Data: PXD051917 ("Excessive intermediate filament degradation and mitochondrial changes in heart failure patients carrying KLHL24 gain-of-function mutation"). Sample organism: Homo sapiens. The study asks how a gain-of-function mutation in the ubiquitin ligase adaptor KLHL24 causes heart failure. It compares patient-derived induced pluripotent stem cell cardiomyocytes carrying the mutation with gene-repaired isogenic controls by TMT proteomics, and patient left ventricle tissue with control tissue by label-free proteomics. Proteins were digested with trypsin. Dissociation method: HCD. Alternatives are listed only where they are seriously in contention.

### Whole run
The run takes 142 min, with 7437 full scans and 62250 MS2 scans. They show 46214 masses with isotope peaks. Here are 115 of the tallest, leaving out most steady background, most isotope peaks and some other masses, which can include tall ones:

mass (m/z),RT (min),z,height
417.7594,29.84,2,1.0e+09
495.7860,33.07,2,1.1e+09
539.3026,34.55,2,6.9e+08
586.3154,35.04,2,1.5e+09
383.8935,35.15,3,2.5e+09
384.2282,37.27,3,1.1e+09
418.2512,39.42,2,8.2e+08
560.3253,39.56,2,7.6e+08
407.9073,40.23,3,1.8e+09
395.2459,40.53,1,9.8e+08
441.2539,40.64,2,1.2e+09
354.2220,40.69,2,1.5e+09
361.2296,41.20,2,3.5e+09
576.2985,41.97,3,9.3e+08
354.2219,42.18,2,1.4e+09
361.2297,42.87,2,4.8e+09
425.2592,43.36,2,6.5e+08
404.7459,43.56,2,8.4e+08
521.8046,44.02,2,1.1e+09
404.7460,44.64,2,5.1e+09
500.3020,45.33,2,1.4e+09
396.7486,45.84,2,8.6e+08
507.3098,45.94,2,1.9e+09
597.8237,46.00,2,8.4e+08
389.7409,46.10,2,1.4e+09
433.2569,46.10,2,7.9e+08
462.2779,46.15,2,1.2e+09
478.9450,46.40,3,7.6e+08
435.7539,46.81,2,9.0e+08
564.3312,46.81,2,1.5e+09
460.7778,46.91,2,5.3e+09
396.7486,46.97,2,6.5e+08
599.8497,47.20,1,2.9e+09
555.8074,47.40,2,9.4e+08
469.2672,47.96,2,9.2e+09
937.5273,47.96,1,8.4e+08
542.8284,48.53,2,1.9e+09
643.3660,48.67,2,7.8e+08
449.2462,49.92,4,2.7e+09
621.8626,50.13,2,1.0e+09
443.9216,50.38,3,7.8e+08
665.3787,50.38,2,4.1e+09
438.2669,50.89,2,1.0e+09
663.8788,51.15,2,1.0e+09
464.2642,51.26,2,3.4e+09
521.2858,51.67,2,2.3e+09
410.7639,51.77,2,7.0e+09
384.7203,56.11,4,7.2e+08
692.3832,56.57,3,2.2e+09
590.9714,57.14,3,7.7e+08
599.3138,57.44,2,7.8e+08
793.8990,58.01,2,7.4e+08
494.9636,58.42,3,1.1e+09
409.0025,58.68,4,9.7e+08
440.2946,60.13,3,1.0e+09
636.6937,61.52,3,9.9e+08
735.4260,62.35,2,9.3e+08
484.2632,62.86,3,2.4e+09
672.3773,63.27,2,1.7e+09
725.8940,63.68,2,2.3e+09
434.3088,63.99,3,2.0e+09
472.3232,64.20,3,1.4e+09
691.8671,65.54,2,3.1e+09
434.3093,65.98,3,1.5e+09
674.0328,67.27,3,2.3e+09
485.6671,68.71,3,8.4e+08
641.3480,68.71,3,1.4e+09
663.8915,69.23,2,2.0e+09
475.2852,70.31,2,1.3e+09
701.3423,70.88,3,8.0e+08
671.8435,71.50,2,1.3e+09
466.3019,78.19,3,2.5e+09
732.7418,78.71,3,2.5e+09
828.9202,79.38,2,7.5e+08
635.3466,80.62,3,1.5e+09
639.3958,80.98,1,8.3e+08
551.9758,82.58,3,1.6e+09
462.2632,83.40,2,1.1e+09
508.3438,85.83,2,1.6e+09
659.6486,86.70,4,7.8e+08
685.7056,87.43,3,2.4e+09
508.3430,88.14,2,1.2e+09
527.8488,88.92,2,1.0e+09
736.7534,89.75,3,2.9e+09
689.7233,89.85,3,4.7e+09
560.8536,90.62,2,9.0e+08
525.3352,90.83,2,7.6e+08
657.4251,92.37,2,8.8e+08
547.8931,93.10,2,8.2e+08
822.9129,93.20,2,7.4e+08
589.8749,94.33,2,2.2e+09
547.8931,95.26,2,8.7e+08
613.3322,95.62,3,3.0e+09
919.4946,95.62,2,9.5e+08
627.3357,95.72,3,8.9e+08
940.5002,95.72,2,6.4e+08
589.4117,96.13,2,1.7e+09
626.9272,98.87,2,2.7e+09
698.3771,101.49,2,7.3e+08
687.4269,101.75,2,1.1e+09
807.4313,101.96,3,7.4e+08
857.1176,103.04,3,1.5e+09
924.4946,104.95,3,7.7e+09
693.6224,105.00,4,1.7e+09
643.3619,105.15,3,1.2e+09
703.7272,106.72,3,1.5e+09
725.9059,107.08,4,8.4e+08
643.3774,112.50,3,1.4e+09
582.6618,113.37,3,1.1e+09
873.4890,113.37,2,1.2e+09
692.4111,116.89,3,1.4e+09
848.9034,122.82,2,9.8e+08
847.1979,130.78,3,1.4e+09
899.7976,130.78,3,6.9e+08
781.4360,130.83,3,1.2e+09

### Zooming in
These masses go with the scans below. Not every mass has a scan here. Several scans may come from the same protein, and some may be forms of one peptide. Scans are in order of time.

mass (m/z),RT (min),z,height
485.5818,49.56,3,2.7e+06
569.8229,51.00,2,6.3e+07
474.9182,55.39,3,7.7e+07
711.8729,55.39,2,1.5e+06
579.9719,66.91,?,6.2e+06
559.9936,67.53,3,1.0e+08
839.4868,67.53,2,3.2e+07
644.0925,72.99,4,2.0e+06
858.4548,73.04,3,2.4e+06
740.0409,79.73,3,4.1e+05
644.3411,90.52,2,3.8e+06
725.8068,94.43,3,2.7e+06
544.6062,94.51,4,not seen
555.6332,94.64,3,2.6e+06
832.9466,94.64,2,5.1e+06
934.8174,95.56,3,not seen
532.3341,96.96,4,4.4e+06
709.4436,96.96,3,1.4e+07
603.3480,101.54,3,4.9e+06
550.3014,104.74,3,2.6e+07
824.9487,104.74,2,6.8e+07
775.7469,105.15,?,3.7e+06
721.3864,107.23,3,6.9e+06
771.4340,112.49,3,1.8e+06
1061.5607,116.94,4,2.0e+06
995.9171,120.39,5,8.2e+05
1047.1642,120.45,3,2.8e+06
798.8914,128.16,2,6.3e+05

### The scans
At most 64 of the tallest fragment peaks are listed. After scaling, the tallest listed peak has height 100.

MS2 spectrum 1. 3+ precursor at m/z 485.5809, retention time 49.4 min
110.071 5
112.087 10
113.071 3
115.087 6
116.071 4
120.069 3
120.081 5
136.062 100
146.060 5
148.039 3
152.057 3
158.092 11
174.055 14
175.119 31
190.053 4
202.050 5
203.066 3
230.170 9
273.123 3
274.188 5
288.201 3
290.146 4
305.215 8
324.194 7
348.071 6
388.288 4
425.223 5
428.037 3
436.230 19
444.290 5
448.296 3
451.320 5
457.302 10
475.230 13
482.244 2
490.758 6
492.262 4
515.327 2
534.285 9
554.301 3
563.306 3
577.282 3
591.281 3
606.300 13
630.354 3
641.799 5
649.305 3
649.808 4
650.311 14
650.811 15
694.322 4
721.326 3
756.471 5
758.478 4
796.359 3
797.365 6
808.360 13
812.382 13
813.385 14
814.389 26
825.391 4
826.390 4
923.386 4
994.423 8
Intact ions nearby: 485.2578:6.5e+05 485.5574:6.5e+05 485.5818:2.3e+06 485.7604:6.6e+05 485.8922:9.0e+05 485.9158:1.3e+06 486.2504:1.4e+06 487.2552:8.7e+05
Putative peptide: [+304.2071]-RADSDNW[+31.9898]VR (highly likely)
Protein: Titin (TTN, Q8WZ42)
Identified fragments: 112.087 R-NH3 immonium, 158.092 y1-NH3, 175.119 y1, 274.188 y2, 305.215 cleaved tag, 324.194 b3(2+), 425.223 b5(2+), 475.230 y3-NH3, 482.244 b6(2+), 492.262 y3, 515.327 b2-NH3, 591.281 b7(2+), 606.300 y4, 630.354 b3-NH3, 721.326 y5, 808.360 y6, 923.386 y7, 994.423 y8

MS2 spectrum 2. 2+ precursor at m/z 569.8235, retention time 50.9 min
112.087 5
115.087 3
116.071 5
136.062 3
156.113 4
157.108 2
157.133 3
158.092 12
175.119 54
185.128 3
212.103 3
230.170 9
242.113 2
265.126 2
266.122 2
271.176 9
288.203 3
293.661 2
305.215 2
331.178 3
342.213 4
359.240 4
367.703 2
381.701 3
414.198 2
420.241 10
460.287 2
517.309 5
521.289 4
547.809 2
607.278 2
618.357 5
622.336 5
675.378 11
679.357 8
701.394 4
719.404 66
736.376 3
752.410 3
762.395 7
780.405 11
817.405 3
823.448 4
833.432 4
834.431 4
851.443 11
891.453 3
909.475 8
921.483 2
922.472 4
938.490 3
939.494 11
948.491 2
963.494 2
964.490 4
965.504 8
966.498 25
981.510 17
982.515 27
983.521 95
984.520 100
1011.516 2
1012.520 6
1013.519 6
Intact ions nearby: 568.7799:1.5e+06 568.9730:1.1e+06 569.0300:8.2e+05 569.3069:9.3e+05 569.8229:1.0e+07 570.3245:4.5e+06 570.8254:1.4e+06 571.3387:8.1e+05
Putative peptide: [+304.2071]-DTTGTALR (almost certain)
Protein: Titin (TTN, Q8WZ42)
Identified fragments: 112.087 R-NH3 immonium, 157.108 y1-H2O, 158.092 y1-NH3, 175.119 y1, 271.176 y2-NH3, 288.203 y2, 305.215 cleaved tag, 342.213 y3-NH3, 359.240 y3, 420.241 b1, 460.287 y4, 517.309 y5, 521.289 b2, 618.357 y6, 622.336 b3, 679.357 b4, 701.394 y7-H2O, 719.404 y7, 752.410 a5, 762.395 b5-H2O, 780.405 b5, 823.448 a6, 833.432 b6-H2O, 851.443 b6

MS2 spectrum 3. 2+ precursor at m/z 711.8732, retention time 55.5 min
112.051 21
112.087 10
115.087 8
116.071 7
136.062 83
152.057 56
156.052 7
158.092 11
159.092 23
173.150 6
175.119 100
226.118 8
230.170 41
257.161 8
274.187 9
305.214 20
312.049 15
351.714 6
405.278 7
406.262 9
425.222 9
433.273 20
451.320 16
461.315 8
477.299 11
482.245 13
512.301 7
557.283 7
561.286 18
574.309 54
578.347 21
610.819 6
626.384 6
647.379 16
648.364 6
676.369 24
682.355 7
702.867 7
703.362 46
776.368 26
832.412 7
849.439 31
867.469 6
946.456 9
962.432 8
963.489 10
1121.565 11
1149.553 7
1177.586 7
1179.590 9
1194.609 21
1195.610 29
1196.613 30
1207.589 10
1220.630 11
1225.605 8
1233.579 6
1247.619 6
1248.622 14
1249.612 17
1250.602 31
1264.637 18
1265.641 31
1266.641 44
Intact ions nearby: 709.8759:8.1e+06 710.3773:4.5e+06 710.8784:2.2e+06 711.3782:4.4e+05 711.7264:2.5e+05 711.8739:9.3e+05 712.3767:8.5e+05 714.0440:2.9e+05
Against scan 1, this peptide measures about 31.99 Da lighter. Recurring here: that scan's b5(2+), b6(2+), y1 and y2. Shifted by that mass: that scan's y4 to 574.309, y6 to 776.368, y8 to 962.432.
Putative peptide: [+304.2071]-RADSDNWVR (almost certain)
Protein: Titin (TTN, Q8WZ42)
Identified fragments: 112.087 R-NH3 immonium, 158.092 y1-NH3, 159.092 W immonium, 175.119 y1, 257.161 y2-NH3, 274.187 y2, 305.214 cleaved tag, 425.222 b5(2+), 461.315 b1, 482.245 b6(2+), 557.283 y4-NH3, 574.309 y4, 647.379 b3, 702.867 precursor-H2O(2+), 703.362 precursor-NH3(2+), 776.368 y6, 832.412 b5-NH3, 849.439 b5, 946.456 b6-NH3, 962.432 y8, 963.489 b6, 1121.565 a7, 1149.553 b7, 1220.630 a8, 1248.622 b8

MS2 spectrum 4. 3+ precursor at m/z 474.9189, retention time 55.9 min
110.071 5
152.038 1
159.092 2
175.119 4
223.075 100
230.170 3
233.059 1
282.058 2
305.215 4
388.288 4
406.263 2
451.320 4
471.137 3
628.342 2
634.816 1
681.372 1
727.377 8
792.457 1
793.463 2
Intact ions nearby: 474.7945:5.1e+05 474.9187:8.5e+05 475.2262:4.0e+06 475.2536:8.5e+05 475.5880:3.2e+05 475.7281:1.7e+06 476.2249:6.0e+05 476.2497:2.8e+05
Putative peptide: [+304.2071]-RADSDNWVR (about even)
Protein: Titin (TTN, Q8WZ42), if the peptide is right
Identified fragments: 159.092 W immonium, 175.119 y1, 305.215 cleaved tag

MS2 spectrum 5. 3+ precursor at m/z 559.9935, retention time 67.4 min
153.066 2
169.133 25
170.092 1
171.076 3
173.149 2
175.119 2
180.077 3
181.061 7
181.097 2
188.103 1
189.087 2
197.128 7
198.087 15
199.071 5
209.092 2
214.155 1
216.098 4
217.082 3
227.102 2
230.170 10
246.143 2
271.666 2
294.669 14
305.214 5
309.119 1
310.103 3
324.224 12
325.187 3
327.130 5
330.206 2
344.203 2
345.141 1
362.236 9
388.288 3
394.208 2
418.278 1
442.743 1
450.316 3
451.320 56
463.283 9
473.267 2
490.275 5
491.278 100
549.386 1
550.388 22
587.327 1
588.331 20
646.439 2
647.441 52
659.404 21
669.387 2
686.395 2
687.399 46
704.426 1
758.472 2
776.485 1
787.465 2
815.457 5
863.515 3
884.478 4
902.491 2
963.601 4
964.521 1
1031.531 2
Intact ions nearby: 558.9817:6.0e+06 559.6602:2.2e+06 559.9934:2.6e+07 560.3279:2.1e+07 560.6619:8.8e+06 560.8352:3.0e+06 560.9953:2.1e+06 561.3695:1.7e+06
Putative peptide: [+304.2071]-GEPVQSEPVK[+304.2071] (almost certain)
Protein: Titin (TTN, Q8WZ42)
Identified fragments: 169.133 PV-CO internal, 188.103 QS-CO internal, 189.087 SE-CO internal, 197.128 PV internal, 198.087 QS-H2O internal, 199.071 SE-H2O internal, 209.092 EP-H2O internal, 216.098 QS internal, 217.082 SE internal, 227.102 EP internal, 305.214 cleaved tag, 324.224 y3(2+), 325.187 PVQ internal, 327.130 QSE-H2O internal, 345.141 QSE internal, 362.236 b1, 451.320 y1, 463.283 a2, 473.267 b2-H2O, 491.278 b2, 550.388 y2, 588.331 b3, 647.441 y3, 659.404 a4, 669.387 b4-H2O, 687.399 b4, 758.472 y4-H2O, 776.485 y4, 787.465 a5, 815.457 b5, 863.515 y5, 884.478 b6-H2O, 902.491 b6, 1031.531 b7

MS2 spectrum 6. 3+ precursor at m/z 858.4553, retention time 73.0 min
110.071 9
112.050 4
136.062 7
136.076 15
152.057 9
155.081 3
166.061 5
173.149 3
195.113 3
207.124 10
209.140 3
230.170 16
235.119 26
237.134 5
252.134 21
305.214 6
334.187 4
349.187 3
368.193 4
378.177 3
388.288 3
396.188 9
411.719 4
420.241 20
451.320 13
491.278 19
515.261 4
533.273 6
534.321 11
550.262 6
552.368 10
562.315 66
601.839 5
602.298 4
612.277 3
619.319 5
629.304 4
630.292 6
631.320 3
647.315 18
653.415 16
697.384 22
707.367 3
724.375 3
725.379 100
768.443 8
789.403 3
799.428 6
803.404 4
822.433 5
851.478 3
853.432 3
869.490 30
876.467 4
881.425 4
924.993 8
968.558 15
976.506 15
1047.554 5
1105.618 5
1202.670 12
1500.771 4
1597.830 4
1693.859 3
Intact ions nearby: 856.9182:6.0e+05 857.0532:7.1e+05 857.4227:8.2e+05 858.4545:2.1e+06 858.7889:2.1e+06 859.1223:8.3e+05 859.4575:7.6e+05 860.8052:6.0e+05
Putative peptide: [+304.2071]-DAAYPPGPPSNPHVTDTTK[+304.2071] (almost certain)
Protein: Titin (TTN, Q8WZ42)
Identified fragments: 110.071 H immonium, 136.076 Y immonium, 155.081 PG internal, 195.113 PP internal, 207.124 PH-CO internal, 209.140 HV-CO internal, 235.119 PH internal, 237.134 HV internal, 252.134 PPG internal, 305.214 cleaved tag, 334.187 PHV internal, 349.187 PPGP internal, 396.188 PPSN internal, 420.241 b1, 451.320 y1, 491.278 b2, 533.273 PPGPPS internal, 534.321 a3, 550.262 PHVTD internal, 552.368 y2, 562.315 b3, 601.839 y8(2+), 653.415 y3, 697.384 a4, 707.367 b4-H2O, 725.379 b4, 768.443 y4, 799.428 y12(2+), 803.404 b13(2+), 822.433 b5, 851.478 y5-H2O, 869.490 y5, 876.467 y14(2+), 924.993 y15(2+), 968.558 y6, 976.506 b7, 1105.618 y7, 1202.670 y8

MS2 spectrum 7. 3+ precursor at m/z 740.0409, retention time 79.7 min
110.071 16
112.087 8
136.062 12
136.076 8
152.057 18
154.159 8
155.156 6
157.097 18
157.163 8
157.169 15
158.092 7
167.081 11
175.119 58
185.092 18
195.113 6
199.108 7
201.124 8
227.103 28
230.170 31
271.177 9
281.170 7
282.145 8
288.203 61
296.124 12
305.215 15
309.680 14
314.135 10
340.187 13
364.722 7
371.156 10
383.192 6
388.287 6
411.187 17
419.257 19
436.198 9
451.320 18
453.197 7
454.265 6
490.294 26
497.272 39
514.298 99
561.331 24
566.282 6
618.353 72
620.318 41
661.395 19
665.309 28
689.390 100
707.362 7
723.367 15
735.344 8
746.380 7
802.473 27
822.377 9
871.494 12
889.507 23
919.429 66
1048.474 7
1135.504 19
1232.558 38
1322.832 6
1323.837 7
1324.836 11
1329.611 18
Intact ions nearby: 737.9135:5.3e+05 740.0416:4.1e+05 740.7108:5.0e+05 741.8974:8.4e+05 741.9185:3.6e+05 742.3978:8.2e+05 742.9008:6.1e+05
Putative peptide: [+304.2071]-NAAGAISPPSEPSDAITC[+57.0215]R (almost certain)
Protein: Titin (TTN, Q8WZ42)
Identified fragments: 112.087 R-NH3 immonium, 157.097 SP-CO internal, 158.092 y1-NH3, 167.081 SP-H2O internal, 175.119 y1, 185.092 SP internal, 195.113 PP internal, 199.108 EP-CO internal, 201.124 IS internal, 227.103 EP internal, 282.145 SPP internal, 296.124 PSE-H2O internal, 305.215 cleaved tag, 314.135 PSE internal, 371.156 PSDA internal, 411.187 PPSE internal, 419.257 b1, 436.198 y3, 490.294 b2, 561.331 b3, 618.353 b4, 620.318 y5, 661.395 a5, 665.309 y12(2+), 689.390 b5, 735.344 y6, 802.473 b6, 822.377 y7, 871.494 b7-H2O, 889.507 b7, 919.429 y8, 1048.474 y9, 1135.504 y10, 1232.558 y11, 1329.611 y12

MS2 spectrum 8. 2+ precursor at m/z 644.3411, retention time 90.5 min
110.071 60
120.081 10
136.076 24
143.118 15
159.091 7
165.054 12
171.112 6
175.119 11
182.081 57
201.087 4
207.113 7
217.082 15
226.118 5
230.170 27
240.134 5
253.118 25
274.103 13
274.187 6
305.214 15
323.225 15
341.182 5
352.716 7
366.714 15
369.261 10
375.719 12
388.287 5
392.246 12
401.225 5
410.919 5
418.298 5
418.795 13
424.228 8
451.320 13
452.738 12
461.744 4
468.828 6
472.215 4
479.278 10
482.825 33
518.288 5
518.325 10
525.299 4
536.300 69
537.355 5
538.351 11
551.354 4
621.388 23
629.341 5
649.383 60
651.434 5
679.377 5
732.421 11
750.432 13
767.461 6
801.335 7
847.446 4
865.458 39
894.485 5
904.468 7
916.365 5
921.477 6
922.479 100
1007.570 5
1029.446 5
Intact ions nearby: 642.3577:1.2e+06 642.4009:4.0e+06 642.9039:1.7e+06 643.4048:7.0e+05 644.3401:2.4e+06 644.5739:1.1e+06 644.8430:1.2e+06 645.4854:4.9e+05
Putative peptide: [+304.2071]-SSGLTDGIAY (almost certain)
Protein: Titin (TTN, Q8WZ42)
Identified fragments: 136.076 Y immonium, 143.118 GL-CO internal, 171.112 GL internal, 182.081 y1, 217.082 TD internal, 253.118 y2, 274.103 TDG internal, 305.214 cleaved tag, 392.246 b1, 479.278 b2, 518.288 b3-H2O, 536.300 b3, 621.388 a4, 649.383 b4, 732.421 b5-H2O, 750.432 b5, 847.446 b6-H2O, 865.458 b6, 894.485 a7, 904.468 b7-H2O, 922.479 b7

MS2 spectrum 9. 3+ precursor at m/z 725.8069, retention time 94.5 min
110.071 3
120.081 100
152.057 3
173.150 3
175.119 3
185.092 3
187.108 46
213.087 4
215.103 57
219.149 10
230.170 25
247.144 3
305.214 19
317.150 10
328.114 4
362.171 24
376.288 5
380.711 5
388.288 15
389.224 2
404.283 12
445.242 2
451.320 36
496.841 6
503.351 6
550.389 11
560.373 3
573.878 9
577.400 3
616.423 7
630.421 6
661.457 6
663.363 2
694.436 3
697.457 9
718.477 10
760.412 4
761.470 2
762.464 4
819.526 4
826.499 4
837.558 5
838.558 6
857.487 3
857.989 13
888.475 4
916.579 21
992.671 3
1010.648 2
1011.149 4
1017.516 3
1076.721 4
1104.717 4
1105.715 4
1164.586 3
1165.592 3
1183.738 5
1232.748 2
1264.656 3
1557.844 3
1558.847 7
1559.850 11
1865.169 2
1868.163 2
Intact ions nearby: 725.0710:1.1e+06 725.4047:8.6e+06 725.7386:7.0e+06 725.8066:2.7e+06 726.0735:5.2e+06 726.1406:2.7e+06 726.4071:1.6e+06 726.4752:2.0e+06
Putative peptide: [+304.2071]-VVGK[+304.2071]PGIPTGPIK[+304.2071] (almost certain)
Protein: Titin (TTN, Q8WZ42)
Identified fragments: 305.214 cleaved tag, 376.288 a1, 404.283 b1, 451.320 y1, 496.841 b4(2+), 503.351 b2, 560.373 b3, 573.878 b6(2+), 630.421 b7(2+), 661.457 y3, 718.477 y4, 819.526 y5, 916.579 y6, 992.671 b4, 1183.738 y9

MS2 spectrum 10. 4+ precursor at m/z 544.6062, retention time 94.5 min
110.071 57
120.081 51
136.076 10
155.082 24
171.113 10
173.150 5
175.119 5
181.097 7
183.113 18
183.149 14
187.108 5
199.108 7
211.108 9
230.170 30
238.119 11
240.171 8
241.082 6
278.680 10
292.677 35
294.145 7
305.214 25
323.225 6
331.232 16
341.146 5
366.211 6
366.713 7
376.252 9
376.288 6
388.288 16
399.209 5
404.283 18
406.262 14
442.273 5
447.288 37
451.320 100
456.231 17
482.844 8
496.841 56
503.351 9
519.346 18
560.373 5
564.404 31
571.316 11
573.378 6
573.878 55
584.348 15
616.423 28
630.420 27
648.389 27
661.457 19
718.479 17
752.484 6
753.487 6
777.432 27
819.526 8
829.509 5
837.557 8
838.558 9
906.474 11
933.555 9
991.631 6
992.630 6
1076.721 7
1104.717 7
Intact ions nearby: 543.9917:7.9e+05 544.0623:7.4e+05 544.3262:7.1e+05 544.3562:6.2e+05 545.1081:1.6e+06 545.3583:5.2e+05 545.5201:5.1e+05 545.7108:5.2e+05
Same neutral mass as scan 9, in a different charge state and at about the same time. Shared peaks include scan 9's b3, b4(2+), b6(2+), b7(2+), y1, y3, y4 and y5.
Putative peptide: [+304.2071]-VVGK[+304.2071]PGIPTGPIK[+304.2071] (almost certain)
Protein: Titin (TTN, Q8WZ42)
Identified fragments: 305.214 cleaved tag, 331.232 y3(2+), 376.288 a1, 404.283 b1, 451.320 y1, 496.841 b4(2+), 503.351 b2, 560.373 b3, 564.404 y2, 573.878 b6(2+), 630.420 b7(2+), 661.457 y3, 718.479 y4, 819.526 y5

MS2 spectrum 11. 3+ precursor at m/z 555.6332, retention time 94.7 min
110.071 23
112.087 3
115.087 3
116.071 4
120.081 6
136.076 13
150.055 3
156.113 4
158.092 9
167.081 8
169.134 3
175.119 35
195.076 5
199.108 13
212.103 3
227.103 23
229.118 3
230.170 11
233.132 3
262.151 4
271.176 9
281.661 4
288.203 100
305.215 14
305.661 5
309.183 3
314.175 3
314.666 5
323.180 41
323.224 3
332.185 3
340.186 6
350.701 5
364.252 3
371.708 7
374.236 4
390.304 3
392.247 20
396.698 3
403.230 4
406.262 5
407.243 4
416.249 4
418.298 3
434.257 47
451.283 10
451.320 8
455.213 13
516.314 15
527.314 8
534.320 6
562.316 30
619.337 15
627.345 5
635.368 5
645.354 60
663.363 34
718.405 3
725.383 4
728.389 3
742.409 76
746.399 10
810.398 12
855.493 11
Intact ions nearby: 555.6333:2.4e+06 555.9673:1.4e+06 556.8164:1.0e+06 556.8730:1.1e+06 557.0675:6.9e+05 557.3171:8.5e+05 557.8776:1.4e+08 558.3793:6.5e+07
Putative peptide: [+304.2071]-EQTM[+15.9949]LPELDLR (almost certain)
Protein: Titin (TTN, Q8WZ42)
Identified fragments: 112.087 R-NH3 immonium, 158.092 y1-NH3, 175.119 y1, 199.108 PE-CO internal, 227.103 PE internal, 229.118 LD internal, 271.176 y2-NH3, 288.203 y2, 305.215 cleaved tag, 314.175 y5-H2O(2+), 314.666 y5-NH3(2+), 323.180 y5(2+), 340.186 LPE internal, 371.708 y6(2+), 403.230 y3, 406.262 a1, 434.257 b1, 455.213 PELD internal, 516.314 y4, 534.320 a2, 562.316 b2, 627.345 y5-H2O, 635.368 a3, 645.354 y5, 663.363 b3, 725.383 y6-NH3, 742.409 y6, 746.399 b4-CH4SO, 810.398 b4, 855.493 y7

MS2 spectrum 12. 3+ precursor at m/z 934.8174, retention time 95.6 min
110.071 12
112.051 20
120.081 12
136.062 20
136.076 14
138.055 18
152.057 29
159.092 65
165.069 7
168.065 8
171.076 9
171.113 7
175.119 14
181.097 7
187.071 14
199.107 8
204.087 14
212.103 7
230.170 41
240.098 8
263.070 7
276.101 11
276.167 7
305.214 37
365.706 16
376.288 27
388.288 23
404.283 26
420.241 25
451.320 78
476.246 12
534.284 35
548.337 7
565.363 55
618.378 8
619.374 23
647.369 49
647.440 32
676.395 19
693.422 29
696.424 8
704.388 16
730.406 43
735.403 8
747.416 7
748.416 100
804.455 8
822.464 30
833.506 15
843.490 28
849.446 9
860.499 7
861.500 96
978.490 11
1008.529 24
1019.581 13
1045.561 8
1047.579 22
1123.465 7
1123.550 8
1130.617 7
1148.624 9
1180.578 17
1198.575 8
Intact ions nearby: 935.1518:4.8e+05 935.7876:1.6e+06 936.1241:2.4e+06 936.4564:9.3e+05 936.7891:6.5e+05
Putative peptide: [+304.2071]-VMAENEYGIGEPTETTEPVK[+304.2071] (highly likely)
Protein: Titin (TTN, Q8WZ42)
Identified fragments: 136.076 Y immonium, 305.214 cleaved tag, 376.288 a1, 404.283 b1, 451.320 y1, 647.440 y3, 735.403 b4, 849.446 b5, 860.499 y5-NH3, 978.490 b6, 1123.550 b7-H2O, 1198.575 b8
Looks chimeric with: [+304.2071]-DNLTLWTSDM[+15.9949]QGDGEEQNK[+304.2071]/3 at m/z 935.79, with 534.284 b2, 565.363 y2, 647.369 b3, 693.422 y3, 748.416 b4, 822.464 y4, 861.500 b5, 1008.529 y6, 1047.579 b6, 1148.624 b7, 1180.578 y8

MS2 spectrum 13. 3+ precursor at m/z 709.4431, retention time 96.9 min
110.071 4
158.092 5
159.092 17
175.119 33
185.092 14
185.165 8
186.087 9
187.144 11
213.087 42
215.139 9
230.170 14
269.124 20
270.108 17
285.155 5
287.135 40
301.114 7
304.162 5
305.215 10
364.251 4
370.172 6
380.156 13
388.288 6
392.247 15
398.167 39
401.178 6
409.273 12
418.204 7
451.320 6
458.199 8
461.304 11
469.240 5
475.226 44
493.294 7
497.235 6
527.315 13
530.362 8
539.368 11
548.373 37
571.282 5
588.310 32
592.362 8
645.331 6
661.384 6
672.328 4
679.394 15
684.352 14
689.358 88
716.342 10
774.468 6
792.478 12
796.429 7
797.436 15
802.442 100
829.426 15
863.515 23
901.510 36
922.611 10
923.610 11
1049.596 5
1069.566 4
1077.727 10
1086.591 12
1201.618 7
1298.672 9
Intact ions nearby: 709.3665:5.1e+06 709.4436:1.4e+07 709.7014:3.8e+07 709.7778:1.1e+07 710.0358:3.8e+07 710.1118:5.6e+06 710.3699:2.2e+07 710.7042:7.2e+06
Putative peptide: [+304.2071]-STVSLAWPK[+304.2071]PK[+304.2071] (almost certain)
Protein: Titin (TTN, Q8WZ42)
Identified fragments: 159.092 W immonium, 305.215 cleaved tag, 364.251 a1, 392.247 b1, 451.320 y1, 493.294 b2, 530.362 y2-H2O, 539.368 y4(2+), 548.373 y2, 592.362 b3, 661.384 b4-H2O, 679.394 b4, 774.468 b5-H2O, 792.478 b5, 863.515 b6, 1049.596 b7, 1077.727 y4

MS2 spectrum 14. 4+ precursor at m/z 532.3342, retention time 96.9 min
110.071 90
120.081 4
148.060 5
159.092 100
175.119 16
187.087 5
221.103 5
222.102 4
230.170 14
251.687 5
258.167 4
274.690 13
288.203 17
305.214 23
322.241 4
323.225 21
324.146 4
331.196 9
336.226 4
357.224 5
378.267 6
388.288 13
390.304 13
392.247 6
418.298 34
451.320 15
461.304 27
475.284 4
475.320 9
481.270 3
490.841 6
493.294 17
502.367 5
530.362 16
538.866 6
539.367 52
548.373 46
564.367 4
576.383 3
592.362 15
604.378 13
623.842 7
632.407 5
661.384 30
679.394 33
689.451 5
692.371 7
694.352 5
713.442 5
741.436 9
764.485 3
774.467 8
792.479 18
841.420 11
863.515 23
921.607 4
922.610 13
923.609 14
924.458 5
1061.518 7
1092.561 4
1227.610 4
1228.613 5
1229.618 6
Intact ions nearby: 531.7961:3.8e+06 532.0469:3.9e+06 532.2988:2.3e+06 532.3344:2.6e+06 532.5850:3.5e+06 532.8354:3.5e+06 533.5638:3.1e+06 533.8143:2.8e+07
Same neutral mass as scan 13, at another charge and at about the same time. Shared peaks include that scan's b2, b3, b4, b5, b6, y1, y2 and y4(2+).
Putative peptide: [+304.2071]-STVSLAWPK[+304.2071]PK[+304.2071] (almost certain)
Protein: Titin (TTN, Q8WZ42)
Identified fragments: 159.092 W immonium, 274.690 y2(2+), 305.214 cleaved tag, 392.247 b1, 451.320 y1, 475.284 b2-H2O, 490.841 y3(2+), 493.294 b2, 530.362 y2-H2O, 539.367 y4(2+), 548.373 y2, 564.367 a3, 592.362 b3, 632.407 y5(2+), 661.384 b4-H2O, 679.394 b4, 764.485 a5, 774.467 b5-H2O, 792.479 b5, 863.515 b6

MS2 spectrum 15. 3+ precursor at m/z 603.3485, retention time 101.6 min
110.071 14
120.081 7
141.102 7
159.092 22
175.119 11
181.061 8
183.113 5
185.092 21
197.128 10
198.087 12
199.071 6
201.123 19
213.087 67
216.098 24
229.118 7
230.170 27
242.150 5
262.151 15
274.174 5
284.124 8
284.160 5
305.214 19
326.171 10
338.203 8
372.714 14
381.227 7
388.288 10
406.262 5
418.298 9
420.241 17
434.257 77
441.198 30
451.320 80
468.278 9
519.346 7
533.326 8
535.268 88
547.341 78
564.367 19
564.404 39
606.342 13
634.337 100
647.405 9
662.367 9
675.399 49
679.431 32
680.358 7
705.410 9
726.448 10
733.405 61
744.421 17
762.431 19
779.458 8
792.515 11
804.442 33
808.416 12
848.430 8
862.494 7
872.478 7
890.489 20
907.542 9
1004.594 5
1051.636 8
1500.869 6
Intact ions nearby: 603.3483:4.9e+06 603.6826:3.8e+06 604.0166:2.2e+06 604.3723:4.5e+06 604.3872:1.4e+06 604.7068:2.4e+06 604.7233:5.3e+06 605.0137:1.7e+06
Putative peptide: [+304.2071]-DDVVAPDLDLK[+304.2071] (almost certain)
Protein: Titin (TTN, Q8WZ42)
Identified fragments: 284.124 APD internal, 305.214 cleaved tag, 326.171 PDL internal, 420.241 b1, 441.198 PDLD internal, 451.320 y1, 535.268 b2, 564.404 y2, 606.342 a3, 634.337 b3, 679.431 y3, 705.410 a4, 733.405 b4, 792.515 y4, 804.442 b5, 907.542 y5, 1004.594 y6

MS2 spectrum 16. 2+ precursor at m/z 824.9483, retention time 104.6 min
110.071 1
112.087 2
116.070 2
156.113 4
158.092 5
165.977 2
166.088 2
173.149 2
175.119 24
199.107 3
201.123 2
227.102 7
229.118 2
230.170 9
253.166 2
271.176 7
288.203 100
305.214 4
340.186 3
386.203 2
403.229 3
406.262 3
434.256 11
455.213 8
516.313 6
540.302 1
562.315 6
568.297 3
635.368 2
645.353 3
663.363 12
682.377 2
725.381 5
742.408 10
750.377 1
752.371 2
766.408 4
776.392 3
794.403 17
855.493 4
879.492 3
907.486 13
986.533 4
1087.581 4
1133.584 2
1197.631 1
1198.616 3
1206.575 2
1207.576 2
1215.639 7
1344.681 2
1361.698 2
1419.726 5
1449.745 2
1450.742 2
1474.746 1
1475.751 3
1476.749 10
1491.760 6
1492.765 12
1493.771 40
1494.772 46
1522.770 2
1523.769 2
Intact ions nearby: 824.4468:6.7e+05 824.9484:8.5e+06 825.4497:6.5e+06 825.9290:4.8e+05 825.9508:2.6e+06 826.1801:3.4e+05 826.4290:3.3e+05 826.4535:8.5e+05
Relative to scan 11, this peptide measures about 16.00 Da lighter. Recurring here: that scan's b3, y1, y2, y3, y4, y5, y6 and y7. Moved by the same mass: that scan's b4 to 794.403.
Putative peptide: [+304.2071]-EQTMLPELDLR (almost certain)
Protein: Titin (TTN, Q8WZ42)
Identified fragments: 112.087 R-NH3 immonium, 158.092 y1-NH3, 175.119 y1, 199.107 PE-CO internal, 201.123 LD-CO internal, 227.102 PE internal, 229.118 LD internal, 271.176 y2-NH3, 288.203 y2, 305.214 cleaved tag, 340.186 LPE internal, 386.203 y3-NH3, 403.229 y3, 406.262 a1, 434.256 b1, 455.213 PELD internal, 516.313 y4, 562.315 b2, 568.297 PELDL internal, 635.368 a3, 645.353 y5, 663.363 b3, 725.381 y6-NH3, 742.408 y6, 766.408 a4, 776.392 b4-H2O, 794.403 b4, 855.493 y7, 879.492 a5, 907.486 b5, 986.533 y8, 1087.581 y9, 1133.584 b7, 1197.631 y10-H2O, 1198.616 y10-NH3, 1215.639 y10, 1361.698 b9

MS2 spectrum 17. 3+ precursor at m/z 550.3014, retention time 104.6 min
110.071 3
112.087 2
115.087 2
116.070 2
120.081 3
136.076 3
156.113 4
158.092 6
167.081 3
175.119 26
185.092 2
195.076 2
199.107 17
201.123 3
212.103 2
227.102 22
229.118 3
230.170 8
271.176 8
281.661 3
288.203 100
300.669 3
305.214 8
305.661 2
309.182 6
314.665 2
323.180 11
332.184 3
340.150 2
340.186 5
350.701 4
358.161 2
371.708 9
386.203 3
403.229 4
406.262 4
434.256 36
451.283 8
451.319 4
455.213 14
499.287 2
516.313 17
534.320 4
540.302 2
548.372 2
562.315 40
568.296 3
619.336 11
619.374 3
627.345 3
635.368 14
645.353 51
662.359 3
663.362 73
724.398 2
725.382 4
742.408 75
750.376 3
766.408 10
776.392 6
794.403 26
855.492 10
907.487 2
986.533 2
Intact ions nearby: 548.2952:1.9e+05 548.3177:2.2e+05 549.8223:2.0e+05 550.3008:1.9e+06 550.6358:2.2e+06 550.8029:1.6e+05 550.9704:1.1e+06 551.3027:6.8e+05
Same neutral mass as scan 16, in a different charge state and at about the same time. Recurring here: scan 16's y1, y2, y3, y4, y5, y6, y7 and y8.
Putative peptide: [+304.2071]-EQTMLPELDLR (almost certain)
Protein: Titin (TTN, Q8WZ42)
Identified fragments: 112.087 R-NH3 immonium, 158.092 y1-NH3, 175.119 y1, 199.107 PE-CO internal, 201.123 LD-CO internal, 227.102 PE internal, 229.118 LD internal, 271.176 y2-NH3, 288.203 y2, 305.214 cleaved tag, 314.665 y5-NH3(2+), 323.180 y5(2+), 340.150 ELD-H2O internal, 340.186 LPE internal, 358.161 ELD internal, 371.708 y6(2+), 386.203 y3-NH3, 403.229 y3, 406.262 a1, 434.256 b1, 455.213 PELD internal, 499.287 y4-NH3, 516.313 y4, 534.320 a2, 562.315 b2, 568.296 PELDL internal, 627.345 y5-H2O, 635.368 a3, 645.353 y5, 663.362 b3, 724.398 y6-H2O, 725.382 y6-NH3, 742.408 y6, 766.408 a4, 776.392 b4-H2O, 794.403 b4, 855.492 y7, 907.487 b5, 986.533 y8

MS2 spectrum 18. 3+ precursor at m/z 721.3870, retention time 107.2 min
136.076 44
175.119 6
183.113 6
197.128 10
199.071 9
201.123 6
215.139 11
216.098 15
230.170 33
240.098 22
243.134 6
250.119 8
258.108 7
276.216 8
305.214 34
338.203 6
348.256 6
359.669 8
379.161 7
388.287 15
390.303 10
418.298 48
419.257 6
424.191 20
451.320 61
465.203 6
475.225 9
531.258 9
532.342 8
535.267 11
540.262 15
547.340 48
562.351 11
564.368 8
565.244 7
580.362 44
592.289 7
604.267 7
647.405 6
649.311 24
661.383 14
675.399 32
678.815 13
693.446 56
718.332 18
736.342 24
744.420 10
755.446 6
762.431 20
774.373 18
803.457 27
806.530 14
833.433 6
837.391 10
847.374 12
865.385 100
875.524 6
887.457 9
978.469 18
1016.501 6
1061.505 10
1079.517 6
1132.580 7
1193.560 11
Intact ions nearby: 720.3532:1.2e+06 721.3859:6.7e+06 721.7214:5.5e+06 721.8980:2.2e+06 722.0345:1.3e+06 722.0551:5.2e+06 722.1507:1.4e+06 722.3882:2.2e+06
Putative peptide: [+304.2071]-DDGGSEITNYILEK[+304.2071] (almost certain)
Protein: Titin (TTN, Q8WZ42)
Identified fragments: 136.076 Y immonium, 197.128 IT-H2O internal, 215.139 IT internal, 216.098 TN internal, 243.134 EI internal, 305.214 cleaved tag, 379.161 TNY internal, 451.320 y1, 535.267 b2, 562.351 y2-H2O, 580.362 y2, 592.289 b3, 649.311 b4, 693.446 y3, 718.332 b5-H2O, 736.342 b5, 806.530 y4, 837.391 a6, 847.374 b6-H2O, 865.385 b6, 978.469 b7, 1061.505 b8-H2O, 1079.517 b8, 1193.560 b9

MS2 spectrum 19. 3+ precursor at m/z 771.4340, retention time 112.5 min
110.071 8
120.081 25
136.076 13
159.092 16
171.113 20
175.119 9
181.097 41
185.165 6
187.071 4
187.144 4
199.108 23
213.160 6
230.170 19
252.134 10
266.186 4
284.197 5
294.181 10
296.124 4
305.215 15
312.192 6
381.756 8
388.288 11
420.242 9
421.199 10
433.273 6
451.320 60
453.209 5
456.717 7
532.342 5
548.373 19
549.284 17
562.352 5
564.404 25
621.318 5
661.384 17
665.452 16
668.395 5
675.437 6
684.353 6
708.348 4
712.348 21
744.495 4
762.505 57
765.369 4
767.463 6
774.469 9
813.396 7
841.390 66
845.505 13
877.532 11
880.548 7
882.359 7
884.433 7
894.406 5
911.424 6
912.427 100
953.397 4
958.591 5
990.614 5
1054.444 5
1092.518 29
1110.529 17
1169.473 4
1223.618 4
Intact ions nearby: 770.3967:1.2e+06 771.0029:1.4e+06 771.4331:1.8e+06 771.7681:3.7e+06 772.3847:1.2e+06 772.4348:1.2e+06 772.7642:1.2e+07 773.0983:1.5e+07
Putative peptide: [+304.2071]-DEYEAPTIVLDPTIK[+304.2071] (almost certain)
Protein: Titin (TTN, Q8WZ42)
Identified fragments: 136.076 Y immonium, 171.113 PT-CO internal, 181.097 PT-H2O internal, 185.165 IV-CO internal, 199.108 PT internal, 213.160 IV internal, 294.181 PTI-H2O internal, 305.215 cleaved tag, 312.192 PTI internal, 381.756 y4(2+), 420.242 b1, 451.320 y1, 549.284 b2, 564.404 y2, 665.452 y3, 684.353 a3, 712.348 b3, 744.495 y4-H2O, 762.505 y4, 813.396 a4, 841.390 b4, 877.532 y5, 884.433 a5, 912.427 b5, 990.614 y6, 1092.518 b7-H2O, 1110.529 b7, 1223.618 b8

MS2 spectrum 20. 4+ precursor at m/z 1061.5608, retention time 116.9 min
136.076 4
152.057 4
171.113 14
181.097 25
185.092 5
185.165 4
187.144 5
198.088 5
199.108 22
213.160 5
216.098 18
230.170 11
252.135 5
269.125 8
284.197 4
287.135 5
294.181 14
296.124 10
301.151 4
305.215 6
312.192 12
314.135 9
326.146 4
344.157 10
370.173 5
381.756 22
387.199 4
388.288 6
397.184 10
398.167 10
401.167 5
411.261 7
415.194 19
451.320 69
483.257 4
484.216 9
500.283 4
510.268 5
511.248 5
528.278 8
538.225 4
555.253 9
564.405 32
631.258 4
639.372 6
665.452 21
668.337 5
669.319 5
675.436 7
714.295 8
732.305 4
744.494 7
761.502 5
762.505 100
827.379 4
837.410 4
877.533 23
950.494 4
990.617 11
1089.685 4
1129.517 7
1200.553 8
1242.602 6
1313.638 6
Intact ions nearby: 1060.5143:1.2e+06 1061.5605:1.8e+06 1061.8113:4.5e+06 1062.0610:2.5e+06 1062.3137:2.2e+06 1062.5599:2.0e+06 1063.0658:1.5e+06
Relative to scan 19, this peptide measures about 1930.93 Da heavier. Shared peaks include scan 19's y1, y2, y3, y4, y4(2+), y5 and y6.
Putative peptide: NTAGAISAPSESTETIIC[+57.0215]K[+304.2071]DEYEAPTIVLDPTIK[+304.2071] (highly likely)
Protein: Titin (TTN, Q8WZ42)
Identified fragments: 136.076 Y immonium, 171.113 PT-CO internal, 181.097 PT-H2O internal, 185.092 PS internal, 185.165 IV-CO internal, 198.088 b2-H2O, 199.108 PT internal, 213.160 IV internal, 216.098 b2, 269.125 b3-H2O, 287.135 b3, 294.181 PTI-H2O internal, 296.124 PSE-H2O internal, 301.151 TAGA internal, 305.215 cleaved tag, 312.192 PTI internal, 314.135 PSE internal, 326.146 b4-H2O, 344.157 b4, 381.756 y4(2+), 387.199 a5, 397.184 b5-H2O, 398.167 b5-NH3, 401.167 PSES internal, 411.261 PTIV internal, 415.194 b5, 451.320 y1, 500.283 a6, 510.268 b6-H2O, 511.248 b6-NH3, 528.278 b6, 564.405 y2, 631.258 PSESTE internal, 639.372 PTIVLD internal, 665.452 y3, 668.337 b8-H2O, 669.319 b8-NH3, 744.494 y4-H2O, 762.505 y4, 837.410 C[+57.0215]K[+304.2071]DE internal, 877.533 y5, 990.617 y6, 1089.685 y7, 1313.638 b22-NH3(2+)

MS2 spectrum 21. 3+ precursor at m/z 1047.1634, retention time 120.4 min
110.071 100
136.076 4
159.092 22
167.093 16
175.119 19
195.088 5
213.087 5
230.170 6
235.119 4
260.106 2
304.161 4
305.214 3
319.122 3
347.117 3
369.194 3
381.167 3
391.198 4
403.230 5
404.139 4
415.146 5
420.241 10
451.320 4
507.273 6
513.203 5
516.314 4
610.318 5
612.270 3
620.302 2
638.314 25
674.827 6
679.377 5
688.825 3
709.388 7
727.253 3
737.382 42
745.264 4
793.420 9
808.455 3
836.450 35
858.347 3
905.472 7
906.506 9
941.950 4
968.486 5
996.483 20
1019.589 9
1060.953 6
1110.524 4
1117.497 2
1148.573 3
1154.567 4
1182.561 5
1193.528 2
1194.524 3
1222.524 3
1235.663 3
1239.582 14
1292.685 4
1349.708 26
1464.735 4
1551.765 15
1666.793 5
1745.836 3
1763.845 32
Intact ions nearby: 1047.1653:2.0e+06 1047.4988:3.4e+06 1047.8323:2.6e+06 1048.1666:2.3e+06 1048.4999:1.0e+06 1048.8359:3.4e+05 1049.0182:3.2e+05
Putative peptide: [+304.2071]-DSMVVC[+57.0215]WGHPDSDGGSEIINYIVER (almost certain)
Protein: Titin (TTN, Q8WZ42)
Identified fragments: 110.071 H immonium, 136.076 Y immonium, 159.092 W immonium, 167.093 GH-CO internal, 175.119 y1, 195.088 GH internal, 213.087 PD internal, 235.119 HP internal, 260.106 VC[+57.0215] internal, 304.161 y2, 305.214 cleaved tag, 319.122 C[+57.0215]W-CO internal, 347.117 C[+57.0215]W internal, 381.167 WGH internal, 391.198 INY internal, 403.230 y3, 404.139 C[+57.0215]WG internal, 415.146 PDSD internal, 420.241 b1, 507.273 b2, 516.314 y4, 610.318 a3, 620.302 b3-H2O, 638.314 b3, 679.377 y5, 688.825 b9(2+), 709.388 a4, 737.382 b4, 793.420 y6, 808.455 a5, 836.450 b5, 906.506 y7, 941.950 y17-H2O(2+), 968.486 a6, 996.483 b6, 1019.589 y8, 1060.953 b17(2+), 1117.497 b18(2+), 1154.567 a7, 1182.561 b7, 1235.663 y10, 1239.582 b8, 1292.685 y11, 1349.708 y12, 1464.735 y13, 1551.765 y14, 1666.793 y15, 1745.836 y16-H2O, 1763.845 y16

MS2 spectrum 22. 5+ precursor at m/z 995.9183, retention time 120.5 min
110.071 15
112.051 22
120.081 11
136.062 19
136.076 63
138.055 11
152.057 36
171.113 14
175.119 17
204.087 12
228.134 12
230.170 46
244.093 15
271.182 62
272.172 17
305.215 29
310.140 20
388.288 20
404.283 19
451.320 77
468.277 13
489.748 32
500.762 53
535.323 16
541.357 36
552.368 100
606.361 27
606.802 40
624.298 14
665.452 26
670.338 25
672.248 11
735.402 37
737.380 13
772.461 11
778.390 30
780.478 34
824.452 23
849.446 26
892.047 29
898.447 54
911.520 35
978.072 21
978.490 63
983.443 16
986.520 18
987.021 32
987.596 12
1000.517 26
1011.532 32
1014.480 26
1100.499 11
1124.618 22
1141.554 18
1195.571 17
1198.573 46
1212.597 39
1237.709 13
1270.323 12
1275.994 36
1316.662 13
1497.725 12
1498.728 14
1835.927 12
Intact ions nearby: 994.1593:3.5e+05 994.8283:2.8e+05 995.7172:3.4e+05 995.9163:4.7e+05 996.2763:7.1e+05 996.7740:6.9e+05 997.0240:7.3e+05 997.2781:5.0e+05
Putative peptide: [+304.2071]-VMAENEYGIGEPTETTEPVK[+304.2071]ASEAPSPPDSLNIMDITK[+304.2071] picked at isotope +2 (highly likely)
Protein: Titin (TTN, Q8WZ42)
Identified fragments: 136.076 Y immonium, 228.134 GIG internal, 305.215 cleaved tag, 310.140 PPD internal, 404.283 b1, 451.320 y1, 535.323 b2, 552.368 y2, 606.361 b3, 624.298 PPDSLN internal, 665.452 y3, 735.402 b4, 780.478 y4, 824.452 y12(2+), 849.446 b5, 911.520 y5, 978.490 b6, 1141.554 b7, 1198.573 b8, 1497.725 b11, 1498.728 b11+i

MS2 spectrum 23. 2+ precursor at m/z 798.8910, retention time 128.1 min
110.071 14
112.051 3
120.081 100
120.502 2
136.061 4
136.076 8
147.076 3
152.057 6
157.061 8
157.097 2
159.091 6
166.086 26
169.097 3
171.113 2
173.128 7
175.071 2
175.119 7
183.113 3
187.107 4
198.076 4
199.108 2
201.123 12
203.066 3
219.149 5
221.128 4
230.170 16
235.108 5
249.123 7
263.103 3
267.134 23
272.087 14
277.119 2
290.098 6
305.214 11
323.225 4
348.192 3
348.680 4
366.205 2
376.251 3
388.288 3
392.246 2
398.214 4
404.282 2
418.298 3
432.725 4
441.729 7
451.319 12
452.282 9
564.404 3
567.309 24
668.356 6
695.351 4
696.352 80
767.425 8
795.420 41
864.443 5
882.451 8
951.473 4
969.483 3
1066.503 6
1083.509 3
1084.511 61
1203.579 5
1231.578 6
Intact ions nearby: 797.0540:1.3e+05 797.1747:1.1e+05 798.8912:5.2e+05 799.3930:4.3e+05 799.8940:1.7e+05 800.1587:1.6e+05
Putative peptide: [+304.2071]-FDEVSSDFVTF (almost certain)
Protein: Titin (TTN, Q8WZ42)
Identified fragments: 120.081 F immonium, 147.076 SS-CO internal, 157.061 SS-H2O internal, 166.086 y1, 169.097 VS-H2O internal, 173.128 VT-CO internal, 175.071 SS internal, 183.113 VT-H2O internal, 187.107 VS internal, 201.123 VT internal, 203.066 SD internal, 235.108 DF-CO internal, 249.123 y2-H2O, 263.103 DF internal, 267.134 y2, 272.087 SSD-H2O internal, 290.098 SSD internal, 305.214 cleaved tag, 348.192 y3-H2O, 366.205 y3, 452.282 b1, 567.309 b2, 668.356 a3, 696.352 b3, 767.425 a4, 795.420 b4, 864.443 b5-H2O, 882.451 b5, 951.473 b6-H2O, 969.483 b6, 1066.503 b7-H2O, 1084.511 b7, 1203.579 a8, 1231.578 b8

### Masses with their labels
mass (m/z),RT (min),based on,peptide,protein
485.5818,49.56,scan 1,[+304.2071]-RADSDNW[+31.9898]VR,TTN
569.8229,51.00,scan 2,[+304.2071]-DTTGTALR,TTN
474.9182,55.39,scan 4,[+304.2071]-RADSDNWVR (uncertain),"TTN, if the peptide is right"
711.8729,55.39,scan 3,[+304.2071]-RADSDNWVR,TTN
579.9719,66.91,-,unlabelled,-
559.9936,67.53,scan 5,[+304.2071]-GEPVQSEPVK[+304.2071],TTN
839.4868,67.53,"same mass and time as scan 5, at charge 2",[+304.2071]-GEPVQSEPVK[+304.2071],TTN
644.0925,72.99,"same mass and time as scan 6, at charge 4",[+304.2071]-DAAYPPGPPSNPHVTDTTK[+304.2071],TTN
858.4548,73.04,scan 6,[+304.2071]-DAAYPPGPPSNPHVTDTTK[+304.2071],TTN
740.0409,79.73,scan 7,[+304.2071]-NAAGAISPPSEPSDAITC[+57.0215]R,TTN
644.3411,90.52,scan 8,[+304.2071]-SSGLTDGIAY,TTN
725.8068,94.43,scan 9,[+304.2071]-VVGK[+304.2071]PGIPTGPIK[+304.2071],TTN
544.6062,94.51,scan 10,[+304.2071]-VVGK[+304.2071]PGIPTGPIK[+304.2071],TTN
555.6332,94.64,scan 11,[+304.2071]-EQTM[+15.9949]LPELDLR,TTN
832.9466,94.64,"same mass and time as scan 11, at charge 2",[+304.2071]-EQTM[+15.9949]LPELDLR,TTN
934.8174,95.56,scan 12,[+304.2071]-VMAENEYGIGEPTETTEPVK[+304.2071],TTN
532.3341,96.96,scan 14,[+304.2071]-STVSLAWPK[+304.2071]PK[+304.2071],TTN
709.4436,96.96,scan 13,[+304.2071]-STVSLAWPK[+304.2071]PK[+304.2071],TTN
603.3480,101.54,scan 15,[+304.2071]-DDVVAPDLDLK[+304.2071],TTN
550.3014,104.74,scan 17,[+304.2071]-EQTMLPELDLR,TTN
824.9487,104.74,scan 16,[+304.2071]-EQTMLPELDLR,TTN
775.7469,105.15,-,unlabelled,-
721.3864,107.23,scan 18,[+304.2071]-DDGGSEITNYILEK[+304.2071],TTN
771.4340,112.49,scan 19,[+304.2071]-DEYEAPTIVLDPTIK[+304.2071],TTN
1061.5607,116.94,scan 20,NTAGAISAPSESTETIIC[+57.0215]K[+304.2071]DEYEAPTIVLDPTIK[+304.2071],TTN
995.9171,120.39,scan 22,[+304.2071]-VMAENEYGIGEPTETTEPVK[+304.2071]ASEAPSPPDSLNIMDITK[+304.2071] picked at isotope +2,TTN
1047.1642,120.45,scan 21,[+304.2071]-DSMVVC[+57.0215]WGHPDSDGGSEIINYIVER,TTN
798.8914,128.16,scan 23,[+304.2071]-FDEVSSDFVTF,TTN

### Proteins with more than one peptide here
- Scans 1, 2, 3, 5, 6, 7, 8, 9, 10, 11, 12, 13, 14, 15, 16, 17, 18, 19, 20, 21, 22 and 23: 17 peptides of Titin (TTN, Q8WZ42). These scans cover residues 20556-20564, 20902-20912, 20999-21011, 21029-21042, 21279-21312, 21482-21491, 21595-21613, 21649-21656, 21868-21916, 21985-21995, 22095-22105, 22247-22256, 22362-22380 and 22596-22620 of its 34350 residues. Scan 4 may belong here too.